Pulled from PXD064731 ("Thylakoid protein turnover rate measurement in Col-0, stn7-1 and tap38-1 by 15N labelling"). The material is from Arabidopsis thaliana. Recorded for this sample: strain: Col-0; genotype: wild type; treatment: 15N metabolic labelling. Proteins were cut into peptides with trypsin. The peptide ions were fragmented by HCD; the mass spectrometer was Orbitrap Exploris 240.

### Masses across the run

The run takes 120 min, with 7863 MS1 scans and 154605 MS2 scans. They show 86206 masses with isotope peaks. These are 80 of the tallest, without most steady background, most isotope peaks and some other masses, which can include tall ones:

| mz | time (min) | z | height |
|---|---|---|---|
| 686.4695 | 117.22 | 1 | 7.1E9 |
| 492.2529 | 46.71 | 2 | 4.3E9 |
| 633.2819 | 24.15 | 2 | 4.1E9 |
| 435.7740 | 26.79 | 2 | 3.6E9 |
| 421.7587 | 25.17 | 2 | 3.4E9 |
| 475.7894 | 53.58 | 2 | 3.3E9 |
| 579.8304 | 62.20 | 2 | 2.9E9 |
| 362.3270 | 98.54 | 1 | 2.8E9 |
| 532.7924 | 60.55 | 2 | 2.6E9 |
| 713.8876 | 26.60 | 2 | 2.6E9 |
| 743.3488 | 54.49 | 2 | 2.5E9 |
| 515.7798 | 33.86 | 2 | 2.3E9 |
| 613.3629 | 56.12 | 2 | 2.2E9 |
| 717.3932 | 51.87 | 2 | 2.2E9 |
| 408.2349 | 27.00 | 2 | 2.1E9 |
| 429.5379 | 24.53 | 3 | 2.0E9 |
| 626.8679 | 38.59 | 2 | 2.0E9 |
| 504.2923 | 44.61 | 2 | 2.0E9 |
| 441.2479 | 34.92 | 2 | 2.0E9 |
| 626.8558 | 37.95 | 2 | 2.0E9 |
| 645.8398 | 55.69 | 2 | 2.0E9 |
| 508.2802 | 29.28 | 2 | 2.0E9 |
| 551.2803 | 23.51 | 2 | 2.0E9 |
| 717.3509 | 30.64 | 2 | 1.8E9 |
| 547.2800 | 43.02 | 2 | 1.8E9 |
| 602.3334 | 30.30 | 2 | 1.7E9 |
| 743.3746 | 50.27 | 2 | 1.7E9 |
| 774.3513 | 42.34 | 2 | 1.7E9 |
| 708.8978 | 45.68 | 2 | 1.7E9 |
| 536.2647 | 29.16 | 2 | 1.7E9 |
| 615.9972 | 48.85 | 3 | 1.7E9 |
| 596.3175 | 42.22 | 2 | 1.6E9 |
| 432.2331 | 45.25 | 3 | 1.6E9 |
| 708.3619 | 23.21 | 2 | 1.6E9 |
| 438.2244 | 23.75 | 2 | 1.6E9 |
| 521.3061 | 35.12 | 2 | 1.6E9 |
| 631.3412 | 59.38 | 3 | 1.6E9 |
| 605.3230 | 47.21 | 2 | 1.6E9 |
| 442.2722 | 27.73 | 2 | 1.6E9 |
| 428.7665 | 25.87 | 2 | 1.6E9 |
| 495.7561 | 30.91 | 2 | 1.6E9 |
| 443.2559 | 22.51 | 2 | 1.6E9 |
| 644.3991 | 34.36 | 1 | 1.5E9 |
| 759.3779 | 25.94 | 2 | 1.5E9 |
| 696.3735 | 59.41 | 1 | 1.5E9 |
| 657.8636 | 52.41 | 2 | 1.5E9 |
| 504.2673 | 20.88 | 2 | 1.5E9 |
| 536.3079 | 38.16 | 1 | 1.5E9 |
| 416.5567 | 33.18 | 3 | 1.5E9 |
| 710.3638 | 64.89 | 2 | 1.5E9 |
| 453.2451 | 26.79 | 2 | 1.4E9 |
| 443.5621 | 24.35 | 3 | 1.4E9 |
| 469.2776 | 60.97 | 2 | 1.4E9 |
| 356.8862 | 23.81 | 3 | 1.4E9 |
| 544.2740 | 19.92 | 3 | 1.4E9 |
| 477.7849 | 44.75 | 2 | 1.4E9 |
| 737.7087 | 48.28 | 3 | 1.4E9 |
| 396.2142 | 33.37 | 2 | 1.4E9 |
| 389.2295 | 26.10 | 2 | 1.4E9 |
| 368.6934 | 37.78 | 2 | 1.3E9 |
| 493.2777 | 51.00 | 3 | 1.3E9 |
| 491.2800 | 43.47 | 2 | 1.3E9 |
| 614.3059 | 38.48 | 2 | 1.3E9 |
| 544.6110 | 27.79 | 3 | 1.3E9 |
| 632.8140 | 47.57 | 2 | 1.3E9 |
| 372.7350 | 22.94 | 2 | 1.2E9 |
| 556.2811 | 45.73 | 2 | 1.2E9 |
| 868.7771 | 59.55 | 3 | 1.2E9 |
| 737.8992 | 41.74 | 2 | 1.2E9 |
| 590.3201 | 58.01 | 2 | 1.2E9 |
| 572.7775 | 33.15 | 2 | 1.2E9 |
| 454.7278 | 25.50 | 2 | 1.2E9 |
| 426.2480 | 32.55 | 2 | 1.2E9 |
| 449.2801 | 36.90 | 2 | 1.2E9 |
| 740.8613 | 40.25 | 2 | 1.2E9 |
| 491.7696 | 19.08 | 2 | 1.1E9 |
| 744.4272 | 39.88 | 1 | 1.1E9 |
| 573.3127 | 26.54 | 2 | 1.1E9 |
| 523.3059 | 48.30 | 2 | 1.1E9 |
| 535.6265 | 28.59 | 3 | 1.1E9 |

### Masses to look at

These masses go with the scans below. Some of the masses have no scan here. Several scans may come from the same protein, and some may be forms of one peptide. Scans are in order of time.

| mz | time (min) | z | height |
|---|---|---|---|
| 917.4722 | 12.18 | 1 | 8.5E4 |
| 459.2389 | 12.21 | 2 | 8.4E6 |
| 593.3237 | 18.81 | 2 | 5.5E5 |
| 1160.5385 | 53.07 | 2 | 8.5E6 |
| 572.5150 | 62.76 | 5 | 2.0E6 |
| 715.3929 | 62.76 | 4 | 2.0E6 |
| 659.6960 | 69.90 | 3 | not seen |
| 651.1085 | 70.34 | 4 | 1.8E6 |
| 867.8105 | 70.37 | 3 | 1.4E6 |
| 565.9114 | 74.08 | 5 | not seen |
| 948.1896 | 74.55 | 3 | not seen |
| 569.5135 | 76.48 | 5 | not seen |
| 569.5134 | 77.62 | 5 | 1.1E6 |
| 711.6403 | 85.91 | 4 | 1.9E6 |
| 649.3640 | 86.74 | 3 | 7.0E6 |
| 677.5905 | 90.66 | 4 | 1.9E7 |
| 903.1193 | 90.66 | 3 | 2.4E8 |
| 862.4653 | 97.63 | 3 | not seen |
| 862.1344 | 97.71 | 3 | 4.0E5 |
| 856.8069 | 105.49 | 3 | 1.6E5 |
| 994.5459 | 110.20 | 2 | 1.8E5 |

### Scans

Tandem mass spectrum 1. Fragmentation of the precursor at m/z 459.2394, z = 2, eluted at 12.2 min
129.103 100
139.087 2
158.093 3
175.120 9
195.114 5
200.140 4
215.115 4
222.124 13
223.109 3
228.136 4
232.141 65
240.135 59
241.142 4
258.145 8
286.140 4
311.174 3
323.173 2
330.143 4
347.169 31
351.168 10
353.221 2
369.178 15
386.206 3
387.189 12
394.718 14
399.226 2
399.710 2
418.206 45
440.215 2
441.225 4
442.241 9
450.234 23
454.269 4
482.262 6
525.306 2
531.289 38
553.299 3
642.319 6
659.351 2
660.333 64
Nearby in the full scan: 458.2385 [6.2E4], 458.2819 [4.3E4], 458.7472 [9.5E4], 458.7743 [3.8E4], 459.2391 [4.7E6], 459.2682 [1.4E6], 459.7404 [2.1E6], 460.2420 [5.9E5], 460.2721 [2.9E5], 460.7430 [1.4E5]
Suggested sequence: EKELAN(deam)GR
P(correct): 0.99
Fragment ions: y1 = 175.120 | y2 = 232.141 | y3 = 347.169 | y4 = 418.206 | y5 = 531.289 | y6 = 660.333 | y7++ = 394.718 | b2 = 258.145 | b3 = 387.189 | y1-NH3 = 158.093 | y2-NH3 = 215.115 | y3-NH3 = 330.143 | y6-H2O = 642.319 | y7-NH3++ = 386.206 | b2-H2O = 240.135 | b3-H2O = 369.178 | b4-H2O = 482.262 | b5-H2O = 553.299 | precursor-H2O++ = 450.234

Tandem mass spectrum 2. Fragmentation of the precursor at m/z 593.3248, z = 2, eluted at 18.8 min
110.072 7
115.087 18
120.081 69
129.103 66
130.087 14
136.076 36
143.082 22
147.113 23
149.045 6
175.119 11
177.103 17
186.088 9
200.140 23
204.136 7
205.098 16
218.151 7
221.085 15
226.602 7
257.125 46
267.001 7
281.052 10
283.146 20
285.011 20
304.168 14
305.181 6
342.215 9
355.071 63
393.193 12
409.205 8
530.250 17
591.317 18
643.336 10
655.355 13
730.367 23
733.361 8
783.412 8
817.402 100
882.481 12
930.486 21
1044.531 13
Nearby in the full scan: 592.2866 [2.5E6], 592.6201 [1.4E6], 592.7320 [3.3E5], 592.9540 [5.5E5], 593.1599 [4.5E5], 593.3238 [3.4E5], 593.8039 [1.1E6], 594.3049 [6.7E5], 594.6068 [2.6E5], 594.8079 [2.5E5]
Suggested sequence: GFVVQHNVTGK
P(correct): 0.99
Fragment ions: y1 = 147.113 | y2 = 204.136 | y3 = 305.181 | y6 = 655.355 | y7 = 783.412 | y8 = 882.481 | b2 = 205.098 | b3 = 304.168 | y1-H2O = 129.103 | y1-NH3 = 130.087 | a2 = 177.103 | immonium H = 110.072 | immonium F = 120.081

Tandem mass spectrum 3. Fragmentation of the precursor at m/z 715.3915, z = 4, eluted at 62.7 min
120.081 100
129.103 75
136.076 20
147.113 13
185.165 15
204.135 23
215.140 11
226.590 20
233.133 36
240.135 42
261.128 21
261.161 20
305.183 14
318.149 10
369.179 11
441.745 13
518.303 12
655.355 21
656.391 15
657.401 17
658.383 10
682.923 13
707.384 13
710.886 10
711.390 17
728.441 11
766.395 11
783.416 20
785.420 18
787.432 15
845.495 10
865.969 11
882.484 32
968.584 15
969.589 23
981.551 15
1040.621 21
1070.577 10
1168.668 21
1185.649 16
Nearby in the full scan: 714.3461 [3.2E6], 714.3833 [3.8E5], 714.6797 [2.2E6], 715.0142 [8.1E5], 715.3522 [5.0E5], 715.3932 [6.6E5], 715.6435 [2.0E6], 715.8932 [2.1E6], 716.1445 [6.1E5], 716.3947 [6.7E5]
Against scan 2, this peptide measures about 1672.90 Da heavier. Recurring here: that scan's y1, y2, y3, y6, y7 and y8.
Suggested sequence: EKELANGRLAM(ox)LAFLGFVVQHNVTGK
P(correct): 0.90
Fragment ions: y1 = 147.113 | y2 = 204.135 | y3 = 305.183 | y6 = 655.355 | y7 = 783.416 | y8 = 882.484 | y8++ = 441.745 | y9 = 981.551 | y11 = 1185.649 | b13++ = 707.384 | b16++ = 865.969 | y1-H2O = 129.103 | y7-NH3 = 766.395 | b2-H2O = 240.135 | b3-H2O = 369.179 | precursor-H2O++++ = 710.886 | internal-M(ox)L-CO = 233.133 | internal-M(ox)L = 261.128 | internal-FL = 261.161 | immonium F = 120.081

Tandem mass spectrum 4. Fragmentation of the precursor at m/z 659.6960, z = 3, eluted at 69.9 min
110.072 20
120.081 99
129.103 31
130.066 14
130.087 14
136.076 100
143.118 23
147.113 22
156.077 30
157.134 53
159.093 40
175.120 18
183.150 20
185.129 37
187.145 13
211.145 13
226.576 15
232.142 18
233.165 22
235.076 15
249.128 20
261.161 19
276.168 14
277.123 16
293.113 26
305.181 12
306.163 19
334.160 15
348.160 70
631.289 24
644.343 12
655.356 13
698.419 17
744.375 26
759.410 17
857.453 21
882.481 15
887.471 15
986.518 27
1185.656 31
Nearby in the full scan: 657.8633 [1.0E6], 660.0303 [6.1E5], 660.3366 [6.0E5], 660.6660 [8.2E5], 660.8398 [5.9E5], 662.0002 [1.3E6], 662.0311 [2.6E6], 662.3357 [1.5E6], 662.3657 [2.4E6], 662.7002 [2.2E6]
Suggested sequence: LAM(diox)LAFLGFVVQHNVTGK
P(correct): 0.40
Fragment ions: y1 = 147.113 | y3 = 305.181 | y6 = 655.356 | y8 = 882.481 | y11 = 1185.656 | b2 = 185.129 | b3 = 348.160 | b16++ = 887.471 | y1-H2O = 129.103 | y1-NH3 = 130.087 | a2 = 157.134 | immonium H = 110.072 | immonium F = 120.081

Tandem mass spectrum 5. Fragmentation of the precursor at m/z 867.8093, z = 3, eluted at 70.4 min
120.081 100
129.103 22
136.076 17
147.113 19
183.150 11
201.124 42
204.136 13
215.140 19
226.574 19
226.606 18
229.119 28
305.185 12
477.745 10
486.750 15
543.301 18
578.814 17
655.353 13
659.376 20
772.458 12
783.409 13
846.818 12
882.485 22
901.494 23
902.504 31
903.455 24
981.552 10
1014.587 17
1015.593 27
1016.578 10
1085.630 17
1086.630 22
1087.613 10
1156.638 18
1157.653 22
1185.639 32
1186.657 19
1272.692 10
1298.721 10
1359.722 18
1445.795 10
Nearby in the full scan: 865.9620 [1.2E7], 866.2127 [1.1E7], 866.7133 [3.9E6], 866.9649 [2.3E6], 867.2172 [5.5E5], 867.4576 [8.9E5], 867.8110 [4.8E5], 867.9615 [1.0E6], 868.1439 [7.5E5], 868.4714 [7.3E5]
Relative to scan 3, the neutral mass is about 257.13 Da lighter. Recurring here: scan 3's y1, y2, y3, y6, y7, y8, y9 and y11. Moved by the same mass, divided by the ion's charge: that scan's b13++ to 578.814 (b11++ here).
Suggested sequence: ELANGRLAM(ox)LAFLGFVVQHNVTGK
P(correct): 0.99
Fragment ions: y1 = 147.113 | y2 = 204.136 | y3 = 305.185 | y6 = 655.353 | y7 = 783.409 | y8 = 882.485 | y9 = 981.552 | y11 = 1185.639 | y12 = 1298.721 | y13 = 1445.795 | y20++ = 1087.613 | b9++ = 486.750 | b10++ = 543.301 | b11++ = 578.814 | y1-H2O = 129.103 | b9-H2O++ = 477.745 | b17-NH3++ = 901.494 | a2 = 215.140 | internal-VT = 201.124 | immonium F = 120.081

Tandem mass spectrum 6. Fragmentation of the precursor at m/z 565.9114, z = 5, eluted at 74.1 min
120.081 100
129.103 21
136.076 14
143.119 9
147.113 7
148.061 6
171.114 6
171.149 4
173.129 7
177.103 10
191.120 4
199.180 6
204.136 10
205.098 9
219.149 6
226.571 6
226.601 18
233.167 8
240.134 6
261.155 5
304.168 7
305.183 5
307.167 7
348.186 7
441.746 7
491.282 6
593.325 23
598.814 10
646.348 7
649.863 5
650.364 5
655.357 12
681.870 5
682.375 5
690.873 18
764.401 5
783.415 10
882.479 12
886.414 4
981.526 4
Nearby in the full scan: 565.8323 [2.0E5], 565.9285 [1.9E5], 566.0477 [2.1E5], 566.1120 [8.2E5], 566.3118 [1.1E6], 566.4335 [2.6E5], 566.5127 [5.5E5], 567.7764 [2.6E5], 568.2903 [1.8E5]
Suggested sequence: EKELAN(-nh3)GRLAMLAFLGFVVQHNVTGK
P(correct): 0.35
Fragment ions: y1 = 147.113 | y2 = 204.136 | y3 = 305.183 | y6 = 655.357 | y7 = 783.415 | y8 = 882.479 | y8++ = 441.746 | y9++ = 491.282 | y11++ = 593.325 | y12++ = 649.863 | b11++ = 598.814 | b13++ = 690.873 | b14++ = 764.401 | y1-H2O = 129.103 | b2-H2O = 240.134 | b12-H2O++ = 646.348 | b13-H2O++ = 681.870 | internal-LG-CO = 143.119 | internal-LG = 171.114 | internal-GF-CO = 177.103 | internal-GF = 205.098 | internal-GFV = 304.168 | immonium F = 120.081 | y12++ isotope = 650.364 | b13-H2O++ isotope = 682.375

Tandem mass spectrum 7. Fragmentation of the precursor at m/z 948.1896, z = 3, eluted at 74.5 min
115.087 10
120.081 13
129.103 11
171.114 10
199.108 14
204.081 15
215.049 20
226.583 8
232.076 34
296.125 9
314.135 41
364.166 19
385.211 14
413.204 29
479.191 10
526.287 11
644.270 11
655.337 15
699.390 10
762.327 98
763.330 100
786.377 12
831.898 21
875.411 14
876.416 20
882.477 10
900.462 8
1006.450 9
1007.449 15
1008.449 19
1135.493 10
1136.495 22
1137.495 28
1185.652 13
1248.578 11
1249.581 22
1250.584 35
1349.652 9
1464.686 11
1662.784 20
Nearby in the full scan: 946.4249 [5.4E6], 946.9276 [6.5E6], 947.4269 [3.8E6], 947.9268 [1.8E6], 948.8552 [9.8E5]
Compared with scan 3, the neutral mass is about 15.99 Da lighter. Shared peaks include that scan's y8 and y11. Shifted by that mass, divided by the ion's charge: that scan's b13++ to 699.390.
Suggested sequence: EKELANGRLAMLAFLGFVVQHNVTGK
P(correct): 0.60
Fragment ions: y8 = 882.477 | y11 = 1185.652 | b13++ = 699.390 | y1-H2O = 129.103 | immonium F = 120.081

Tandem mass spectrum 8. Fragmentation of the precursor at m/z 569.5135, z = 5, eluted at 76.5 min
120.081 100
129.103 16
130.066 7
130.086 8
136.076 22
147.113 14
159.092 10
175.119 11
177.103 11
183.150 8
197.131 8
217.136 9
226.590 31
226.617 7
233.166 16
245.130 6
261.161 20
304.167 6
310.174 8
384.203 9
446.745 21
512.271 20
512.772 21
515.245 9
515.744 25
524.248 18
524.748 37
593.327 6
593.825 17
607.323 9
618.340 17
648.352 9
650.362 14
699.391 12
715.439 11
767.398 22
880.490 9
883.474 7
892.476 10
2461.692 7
Suggested sequence: EKELANGRLAMLAFLGFVVQHN(deam)VTGK
P(correct): 0.30
Alternatives: EKELANGRLAMLAFLGFVVQ(deam)HNVTGK, 0.25
Too few site-determining ions to place the modification firmly.
Fragment ions (best match): y1 = 147.113 | y8 = 883.474 | y11++ = 593.825 | y12++ = 650.362 | b11++ = 607.323 | b13++ = 699.391 | y1-H2O = 129.103 | y1-NH3 = 130.086 | b8-H2O = 880.490 | internal-GFV = 304.167 | immonium F = 120.081

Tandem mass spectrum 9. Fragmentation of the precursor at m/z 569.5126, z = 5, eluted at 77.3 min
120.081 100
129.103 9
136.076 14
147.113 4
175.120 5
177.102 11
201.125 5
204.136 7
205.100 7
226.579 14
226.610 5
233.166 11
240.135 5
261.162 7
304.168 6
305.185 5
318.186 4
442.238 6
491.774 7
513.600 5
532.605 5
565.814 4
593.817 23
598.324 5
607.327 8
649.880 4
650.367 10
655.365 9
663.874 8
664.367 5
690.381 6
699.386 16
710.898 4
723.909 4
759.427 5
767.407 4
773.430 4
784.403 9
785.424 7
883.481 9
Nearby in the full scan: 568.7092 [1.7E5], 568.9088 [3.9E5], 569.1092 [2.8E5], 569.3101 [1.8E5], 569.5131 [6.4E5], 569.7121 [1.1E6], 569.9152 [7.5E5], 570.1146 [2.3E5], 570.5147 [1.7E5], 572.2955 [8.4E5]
Against scan 3, this peptide measures about 15.01 Da lighter. Recurring here: that scan's y1, y2, y3 and y6.
Suggested sequence: EKELANGRLAMLAFLGFVVQ(deam)HNVTGK
P(correct): 0.75
Alternatives: EKELANGRLAMLAFLGFVVQHN(deam)VTGK, 0.15
Too few site-determining ions to place the modification firmly.
Fragment ions (best match): y1 = 147.113 | y2 = 204.136 | y3 = 305.185 | y6 = 655.365 | y7 = 784.403 | y8 = 883.481 | y8++ = 442.238 | y9++ = 491.774 | y11++ = 593.817 | y12++ = 650.367 | y13++ = 723.909 | y14++ = 759.427 | b11++ = 607.327 | b12++ = 663.874 | b13++ = 699.386 | y1-H2O = 129.103 | b2-H2O = 240.135 | b11-H2O++ = 598.324 | b13-H2O++ = 690.381 | internal-GF-CO = 177.102 | internal-VT = 201.125 | internal-GF = 205.100 | internal-FL-CO = 233.166 | internal-FL = 261.162 | internal-GFV = 304.168 | internal-FLG = 318.186 | immonium F = 120.081

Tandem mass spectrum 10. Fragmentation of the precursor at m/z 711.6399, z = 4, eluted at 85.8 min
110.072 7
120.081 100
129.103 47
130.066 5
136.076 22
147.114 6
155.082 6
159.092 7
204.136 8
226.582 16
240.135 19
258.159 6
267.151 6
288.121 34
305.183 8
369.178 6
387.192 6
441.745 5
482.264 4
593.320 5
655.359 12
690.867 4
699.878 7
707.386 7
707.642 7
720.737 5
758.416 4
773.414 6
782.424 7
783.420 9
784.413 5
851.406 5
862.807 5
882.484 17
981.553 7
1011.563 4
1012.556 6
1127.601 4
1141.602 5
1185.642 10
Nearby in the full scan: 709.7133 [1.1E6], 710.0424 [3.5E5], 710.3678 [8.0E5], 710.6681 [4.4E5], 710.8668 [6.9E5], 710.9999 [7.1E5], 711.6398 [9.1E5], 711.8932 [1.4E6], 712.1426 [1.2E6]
Relative to scan 3, this peptide measures about 15.01 Da lighter. Recurring here: scan 3's y2, y3, y6, y7, y8, y8++, y9 and y11. Shifted by that mass, divided by the ion's charge: scan 3's b13++ to 699.878.
Suggested sequence: EKELAN(deam)GRLAMLAFLGFVVQHNVTGK
P(correct): 0.75
Fragment ions: y1 = 147.114 | y2 = 204.136 | y3 = 305.183 | y6 = 655.359 | y7 = 783.420 | y8 = 882.484 | y8++ = 441.745 | y9 = 981.553 | y11 = 1185.642 | y11++ = 593.320 | y21+++ = 758.416 | y24+++ = 862.807 | b3 = 387.192 | b9 = 1012.556 | b13++ = 699.878 | b14++ = 773.414 | y1-H2O = 129.103 | b2-H2O = 240.135 | b3-H2O = 369.178 | b4-H2O = 482.264 | b13-H2O++ = 690.867 | precursor-NH3++++ = 707.386 | immonium H = 110.072 | immonium F = 120.081 | precursor-NH3++++ isotope = 707.642

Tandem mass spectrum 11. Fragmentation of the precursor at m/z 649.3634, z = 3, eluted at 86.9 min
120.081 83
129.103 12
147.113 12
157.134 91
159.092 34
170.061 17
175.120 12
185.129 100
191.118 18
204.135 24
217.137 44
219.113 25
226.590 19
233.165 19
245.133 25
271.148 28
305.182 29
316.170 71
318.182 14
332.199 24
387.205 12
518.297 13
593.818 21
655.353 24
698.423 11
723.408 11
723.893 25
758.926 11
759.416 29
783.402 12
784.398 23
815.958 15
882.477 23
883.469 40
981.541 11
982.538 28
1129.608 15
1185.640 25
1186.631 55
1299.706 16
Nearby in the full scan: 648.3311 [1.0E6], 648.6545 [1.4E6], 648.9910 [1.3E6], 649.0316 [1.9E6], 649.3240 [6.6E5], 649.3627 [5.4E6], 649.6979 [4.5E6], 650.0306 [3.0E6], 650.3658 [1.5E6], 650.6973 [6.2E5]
Against scan 2, this peptide measures about 760.43 Da heavier. The peaks in common include scan 2's y1, y2, y3 and y6.
Suggested sequence: LAMLAFLGFVVQ(deam)HNVTGK
P(correct): 0.98
Fragment ions: y1 = 147.113 | y2 = 204.135 | y3 = 305.182 | y5 = 518.297 | y6 = 655.353 | y7 = 784.398 | y8 = 883.469 | y9 = 982.538 | y10 = 1129.608 | y11 = 1186.631 | y11++ = 593.818 | y12 = 1299.706 | y13++ = 723.893 | y14++ = 759.416 | y15++ = 815.958 | b2 = 185.129 | b3 = 316.170 | y1-H2O = 129.103 | a2 = 157.134 | internal-AF-CO = 191.118 | internal-ML-CO = 217.137 | internal-AF = 219.113 | internal-ML = 245.133 | internal-FLG = 318.182 | internal-LAF = 332.199 | internal-AMLA = 387.205 | immonium F = 120.081

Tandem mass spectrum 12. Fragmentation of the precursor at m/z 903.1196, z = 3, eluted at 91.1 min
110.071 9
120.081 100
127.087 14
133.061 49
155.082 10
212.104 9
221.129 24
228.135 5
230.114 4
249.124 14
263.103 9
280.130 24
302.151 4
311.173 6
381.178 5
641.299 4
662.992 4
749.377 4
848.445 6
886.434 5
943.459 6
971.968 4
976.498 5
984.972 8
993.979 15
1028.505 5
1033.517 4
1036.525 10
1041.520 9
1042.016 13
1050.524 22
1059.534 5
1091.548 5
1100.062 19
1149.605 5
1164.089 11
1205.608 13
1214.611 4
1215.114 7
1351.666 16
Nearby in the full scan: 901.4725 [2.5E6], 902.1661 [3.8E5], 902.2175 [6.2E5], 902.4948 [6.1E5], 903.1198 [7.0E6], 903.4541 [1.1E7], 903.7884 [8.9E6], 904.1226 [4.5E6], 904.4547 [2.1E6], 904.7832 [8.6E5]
Suggested sequence: GPFENLLQHLSDPWHNTIVQTFN
P(correct): 0.99
Fragment ions: y1 = 133.061 | y2 = 280.130 | y3 = 381.178 | b2 = 155.082 | b3 = 302.151 | b9 = 1036.525 | b10 = 1149.605 | b12 = 1351.666 | b15++ = 886.434 | b16++ = 943.459 | b17++ = 993.979 | b18++ = 1050.524 | b19++ = 1100.062 | b20++ = 1164.089 | b21++ = 1214.611 | y2-NH3 = 263.103 | b6-NH3 = 641.299 | b17-H2O++ = 984.972 | b18-H2O++ = 1041.520 | b18-NH3++ = 1042.016 | b19-NH3++ = 1091.548 | b21-H2O++ = 1205.608 | a2 = 127.087 | internal-QT-H2O = 212.104 | internal-TF-CO = 221.129 | internal-NL = 228.135 | internal-QT = 230.114 | internal-TF = 249.124 | internal-PWHNTI = 749.377 | immonium H = 110.071 | immonium F = 120.081 | b21++ isotope = 1215.114

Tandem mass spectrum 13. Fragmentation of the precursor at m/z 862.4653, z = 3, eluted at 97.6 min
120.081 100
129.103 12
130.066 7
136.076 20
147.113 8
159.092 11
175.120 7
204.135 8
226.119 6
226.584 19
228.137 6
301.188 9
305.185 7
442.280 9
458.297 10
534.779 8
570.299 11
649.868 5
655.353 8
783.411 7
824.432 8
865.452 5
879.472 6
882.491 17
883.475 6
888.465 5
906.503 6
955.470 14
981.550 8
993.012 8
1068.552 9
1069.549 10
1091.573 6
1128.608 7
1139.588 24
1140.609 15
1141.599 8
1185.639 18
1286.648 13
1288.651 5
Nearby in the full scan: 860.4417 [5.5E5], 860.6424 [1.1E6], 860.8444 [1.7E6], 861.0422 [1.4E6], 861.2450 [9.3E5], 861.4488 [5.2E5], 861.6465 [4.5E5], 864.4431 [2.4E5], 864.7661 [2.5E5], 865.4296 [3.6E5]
Against scan 5, the neutral mass is about 16.03 Da lighter. The peaks in common include scan 5's y1, y2, y3, y6, y7, y8, y9 and y11.
Suggested sequence: ELANGRLAMLAFLGFVVQHNVTGK
P(correct): 0.90
Fragment ions: y1 = 147.113 | y2 = 204.135 | y3 = 305.185 | y6 = 655.353 | y7 = 783.411 | y8 = 882.491 | y9 = 981.550 | y10 = 1128.608 | y11 = 1185.639 | y12++ = 649.868 | b11 = 1140.609 | b20++ = 1091.573 | y1-H2O = 129.103 | y8-NH3 = 865.452 | immonium F = 120.081

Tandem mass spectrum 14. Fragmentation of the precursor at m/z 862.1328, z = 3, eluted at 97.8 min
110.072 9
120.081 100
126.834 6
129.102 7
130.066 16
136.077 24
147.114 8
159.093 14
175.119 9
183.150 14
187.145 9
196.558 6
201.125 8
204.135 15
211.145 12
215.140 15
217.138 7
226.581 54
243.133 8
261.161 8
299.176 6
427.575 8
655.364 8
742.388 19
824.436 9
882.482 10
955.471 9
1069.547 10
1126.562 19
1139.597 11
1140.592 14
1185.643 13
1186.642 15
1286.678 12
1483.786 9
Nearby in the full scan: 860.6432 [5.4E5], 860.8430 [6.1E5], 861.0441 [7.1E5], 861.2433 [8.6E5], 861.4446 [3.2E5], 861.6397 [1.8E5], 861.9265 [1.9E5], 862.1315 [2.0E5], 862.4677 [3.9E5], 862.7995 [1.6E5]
Suggested sequence: ELAN(-nh3)GRLAM(ox)LAFLGFVVQHNVTGK
P(correct): 0.35
Fragment ions: y1 = 147.114 | y2 = 204.135 | y6 = 655.364 | y8 = 882.482 | y11 = 1185.643 | b2 = 243.133 | b9 = 955.471 | b11 = 1139.597 | b12 = 1286.678 | b21++ = 1140.592 | y1-H2O = 129.102 | a2 = 215.140 | internal-VT = 201.125 | internal-FL = 261.161 | immonium H = 110.072 | immonium F = 120.081 | y11 isotope = 1186.642

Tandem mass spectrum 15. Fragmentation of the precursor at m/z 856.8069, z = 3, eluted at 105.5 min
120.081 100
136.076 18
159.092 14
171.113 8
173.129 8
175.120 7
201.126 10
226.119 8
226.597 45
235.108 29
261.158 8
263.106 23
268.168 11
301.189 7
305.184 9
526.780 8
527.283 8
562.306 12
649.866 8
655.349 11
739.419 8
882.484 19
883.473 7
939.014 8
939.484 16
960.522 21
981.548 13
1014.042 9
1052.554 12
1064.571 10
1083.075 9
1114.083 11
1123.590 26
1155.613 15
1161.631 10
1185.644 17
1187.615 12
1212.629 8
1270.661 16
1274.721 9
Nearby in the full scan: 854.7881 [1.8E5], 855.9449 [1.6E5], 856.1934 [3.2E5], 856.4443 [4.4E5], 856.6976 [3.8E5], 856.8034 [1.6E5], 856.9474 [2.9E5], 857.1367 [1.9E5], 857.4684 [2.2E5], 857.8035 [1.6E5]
Suggested sequence: ELAN(-nh3)GRLAMLAFLGFVVQHNVTGK
P(correct): 0.35
Fragment ions: y3 = 305.184 | y6 = 655.349 | y8 = 882.484 | y9 = 981.548 | y11 = 1185.644 | y12++ = 649.866 | b9 = 939.484 | b10 = 1052.554 | b10++ = 526.780 | b11 = 1123.590 | b11++ = 562.306 | b12 = 1270.661 | b20++ = 1083.075 | internal-LG = 171.113 | internal-VT-CO = 173.129 | internal-VT = 201.126 | internal-FL = 261.158 | immonium F = 120.081 | b10++ isotope = 527.283

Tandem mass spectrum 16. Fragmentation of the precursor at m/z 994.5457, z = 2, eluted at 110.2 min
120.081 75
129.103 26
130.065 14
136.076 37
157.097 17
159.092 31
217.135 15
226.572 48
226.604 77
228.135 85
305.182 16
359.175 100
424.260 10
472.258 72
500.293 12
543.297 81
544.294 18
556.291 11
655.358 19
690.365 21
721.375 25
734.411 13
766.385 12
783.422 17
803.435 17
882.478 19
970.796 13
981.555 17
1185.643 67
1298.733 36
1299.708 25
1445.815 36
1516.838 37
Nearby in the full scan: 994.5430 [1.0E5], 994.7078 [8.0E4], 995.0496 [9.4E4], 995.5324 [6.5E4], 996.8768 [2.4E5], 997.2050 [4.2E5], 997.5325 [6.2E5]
Compared with scan 13, the neutral mass is about 597.30 Da lighter. Shared peaks include that scan's y3, y6, y7, y8, y9 and y11.
Suggested sequence: (carb)-LAMLAFLGFVVQHNVTGK
P(correct): 0.90
Fragment ions: y3 = 305.182 | y6 = 655.358 | y7 = 783.422 | y8 = 882.478 | y9 = 981.555 | y11 = 1185.643 | y12 = 1298.733 | y13 = 1445.815 | y14 = 1516.838 | b1 = 157.097 | b2 = 228.135 | b3 = 359.175 | b4 = 472.258 | b5 = 543.297 | b6 = 690.365 | b7 = 803.435 | y7-NH3 = 766.385 | y10-NH3++ = 556.291 | a1 = 129.103 | immonium F = 120.081

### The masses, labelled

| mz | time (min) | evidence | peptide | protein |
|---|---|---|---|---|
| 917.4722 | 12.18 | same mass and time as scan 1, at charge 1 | EKELAN(deam)GR | LHCA4 |
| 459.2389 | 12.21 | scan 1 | EKELAN(deam)GR | LHCA4 |
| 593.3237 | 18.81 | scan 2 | GFVVQHNVTGK | LHCA4 |
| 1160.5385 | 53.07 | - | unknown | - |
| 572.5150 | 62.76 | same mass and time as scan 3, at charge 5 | EKELANGRLAM(ox)LAFLGFVVQHNVTGK | LHCA4 |
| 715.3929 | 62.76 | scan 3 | EKELANGRLAM(ox)LAFLGFVVQHNVTGK | LHCA4 |
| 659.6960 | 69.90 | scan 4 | LAM(diox)LAFLGFVVQHNVTGK (only a guess) | LHCA4, if the peptide is right |
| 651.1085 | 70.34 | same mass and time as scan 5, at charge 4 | ELANGRLAM(ox)LAFLGFVVQHNVTGK | LHCA4 |
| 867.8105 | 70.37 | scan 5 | ELANGRLAM(ox)LAFLGFVVQHNVTGK | LHCA4 |
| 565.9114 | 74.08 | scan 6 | EKELAN(-nh3)GRLAMLAFLGFVVQHNVTGK (only a guess) | LHCA4, if the peptide is right |
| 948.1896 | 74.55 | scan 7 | EKELANGRLAMLAFLGFVVQHNVTGK (uncertain) | LHCA4, if the peptide is right |
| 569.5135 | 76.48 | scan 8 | EKELANGRLAMLAFLGFVVQHN(deam)VTGK (only a guess) | LHCA4, if the peptide is right |
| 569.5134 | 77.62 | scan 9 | EKELANGRLAMLAFLGFVVQ(deam)HNVTGK (site uncertain) | LHCA4 |
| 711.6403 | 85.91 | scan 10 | EKELAN(deam)GRLAMLAFLGFVVQHNVTGK (uncertain) | LHCA4, if the peptide is right |
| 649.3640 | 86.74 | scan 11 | LAMLAFLGFVVQ(deam)HNVTGK | LHCA4 |
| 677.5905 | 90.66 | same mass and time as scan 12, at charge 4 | GPFENLLQHLSDPWHNTIVQTFN | LHCA4 |
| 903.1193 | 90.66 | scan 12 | GPFENLLQHLSDPWHNTIVQTFN | LHCA4 |
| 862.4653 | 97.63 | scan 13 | ELANGRLAMLAFLGFVVQHNVTGK | LHCA4 |
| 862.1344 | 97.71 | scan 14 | ELAN(-nh3)GRLAM(ox)LAFLGFVVQHNVTGK (only a guess) | LHCA4, if the peptide is right |
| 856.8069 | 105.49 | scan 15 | ELAN(-nh3)GRLAMLAFLGFVVQHNVTGK (only a guess) | LHCA4, if the peptide is right |
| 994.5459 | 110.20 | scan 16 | (carb)-LAMLAFLGFVVQHNVTGK | LHCA4 |

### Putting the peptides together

- Scans 1, 2, 3, 5, 9, 11, 12, 13 and 16: 6 peptides of Chlorophyll a-b binding protein 4, chloroplastic (LHCA4, P27521). These scans cover residues 203-251 of its 251 residues. Scans 4, 6, 7, 8, 10, 14 and 15 may belong here too.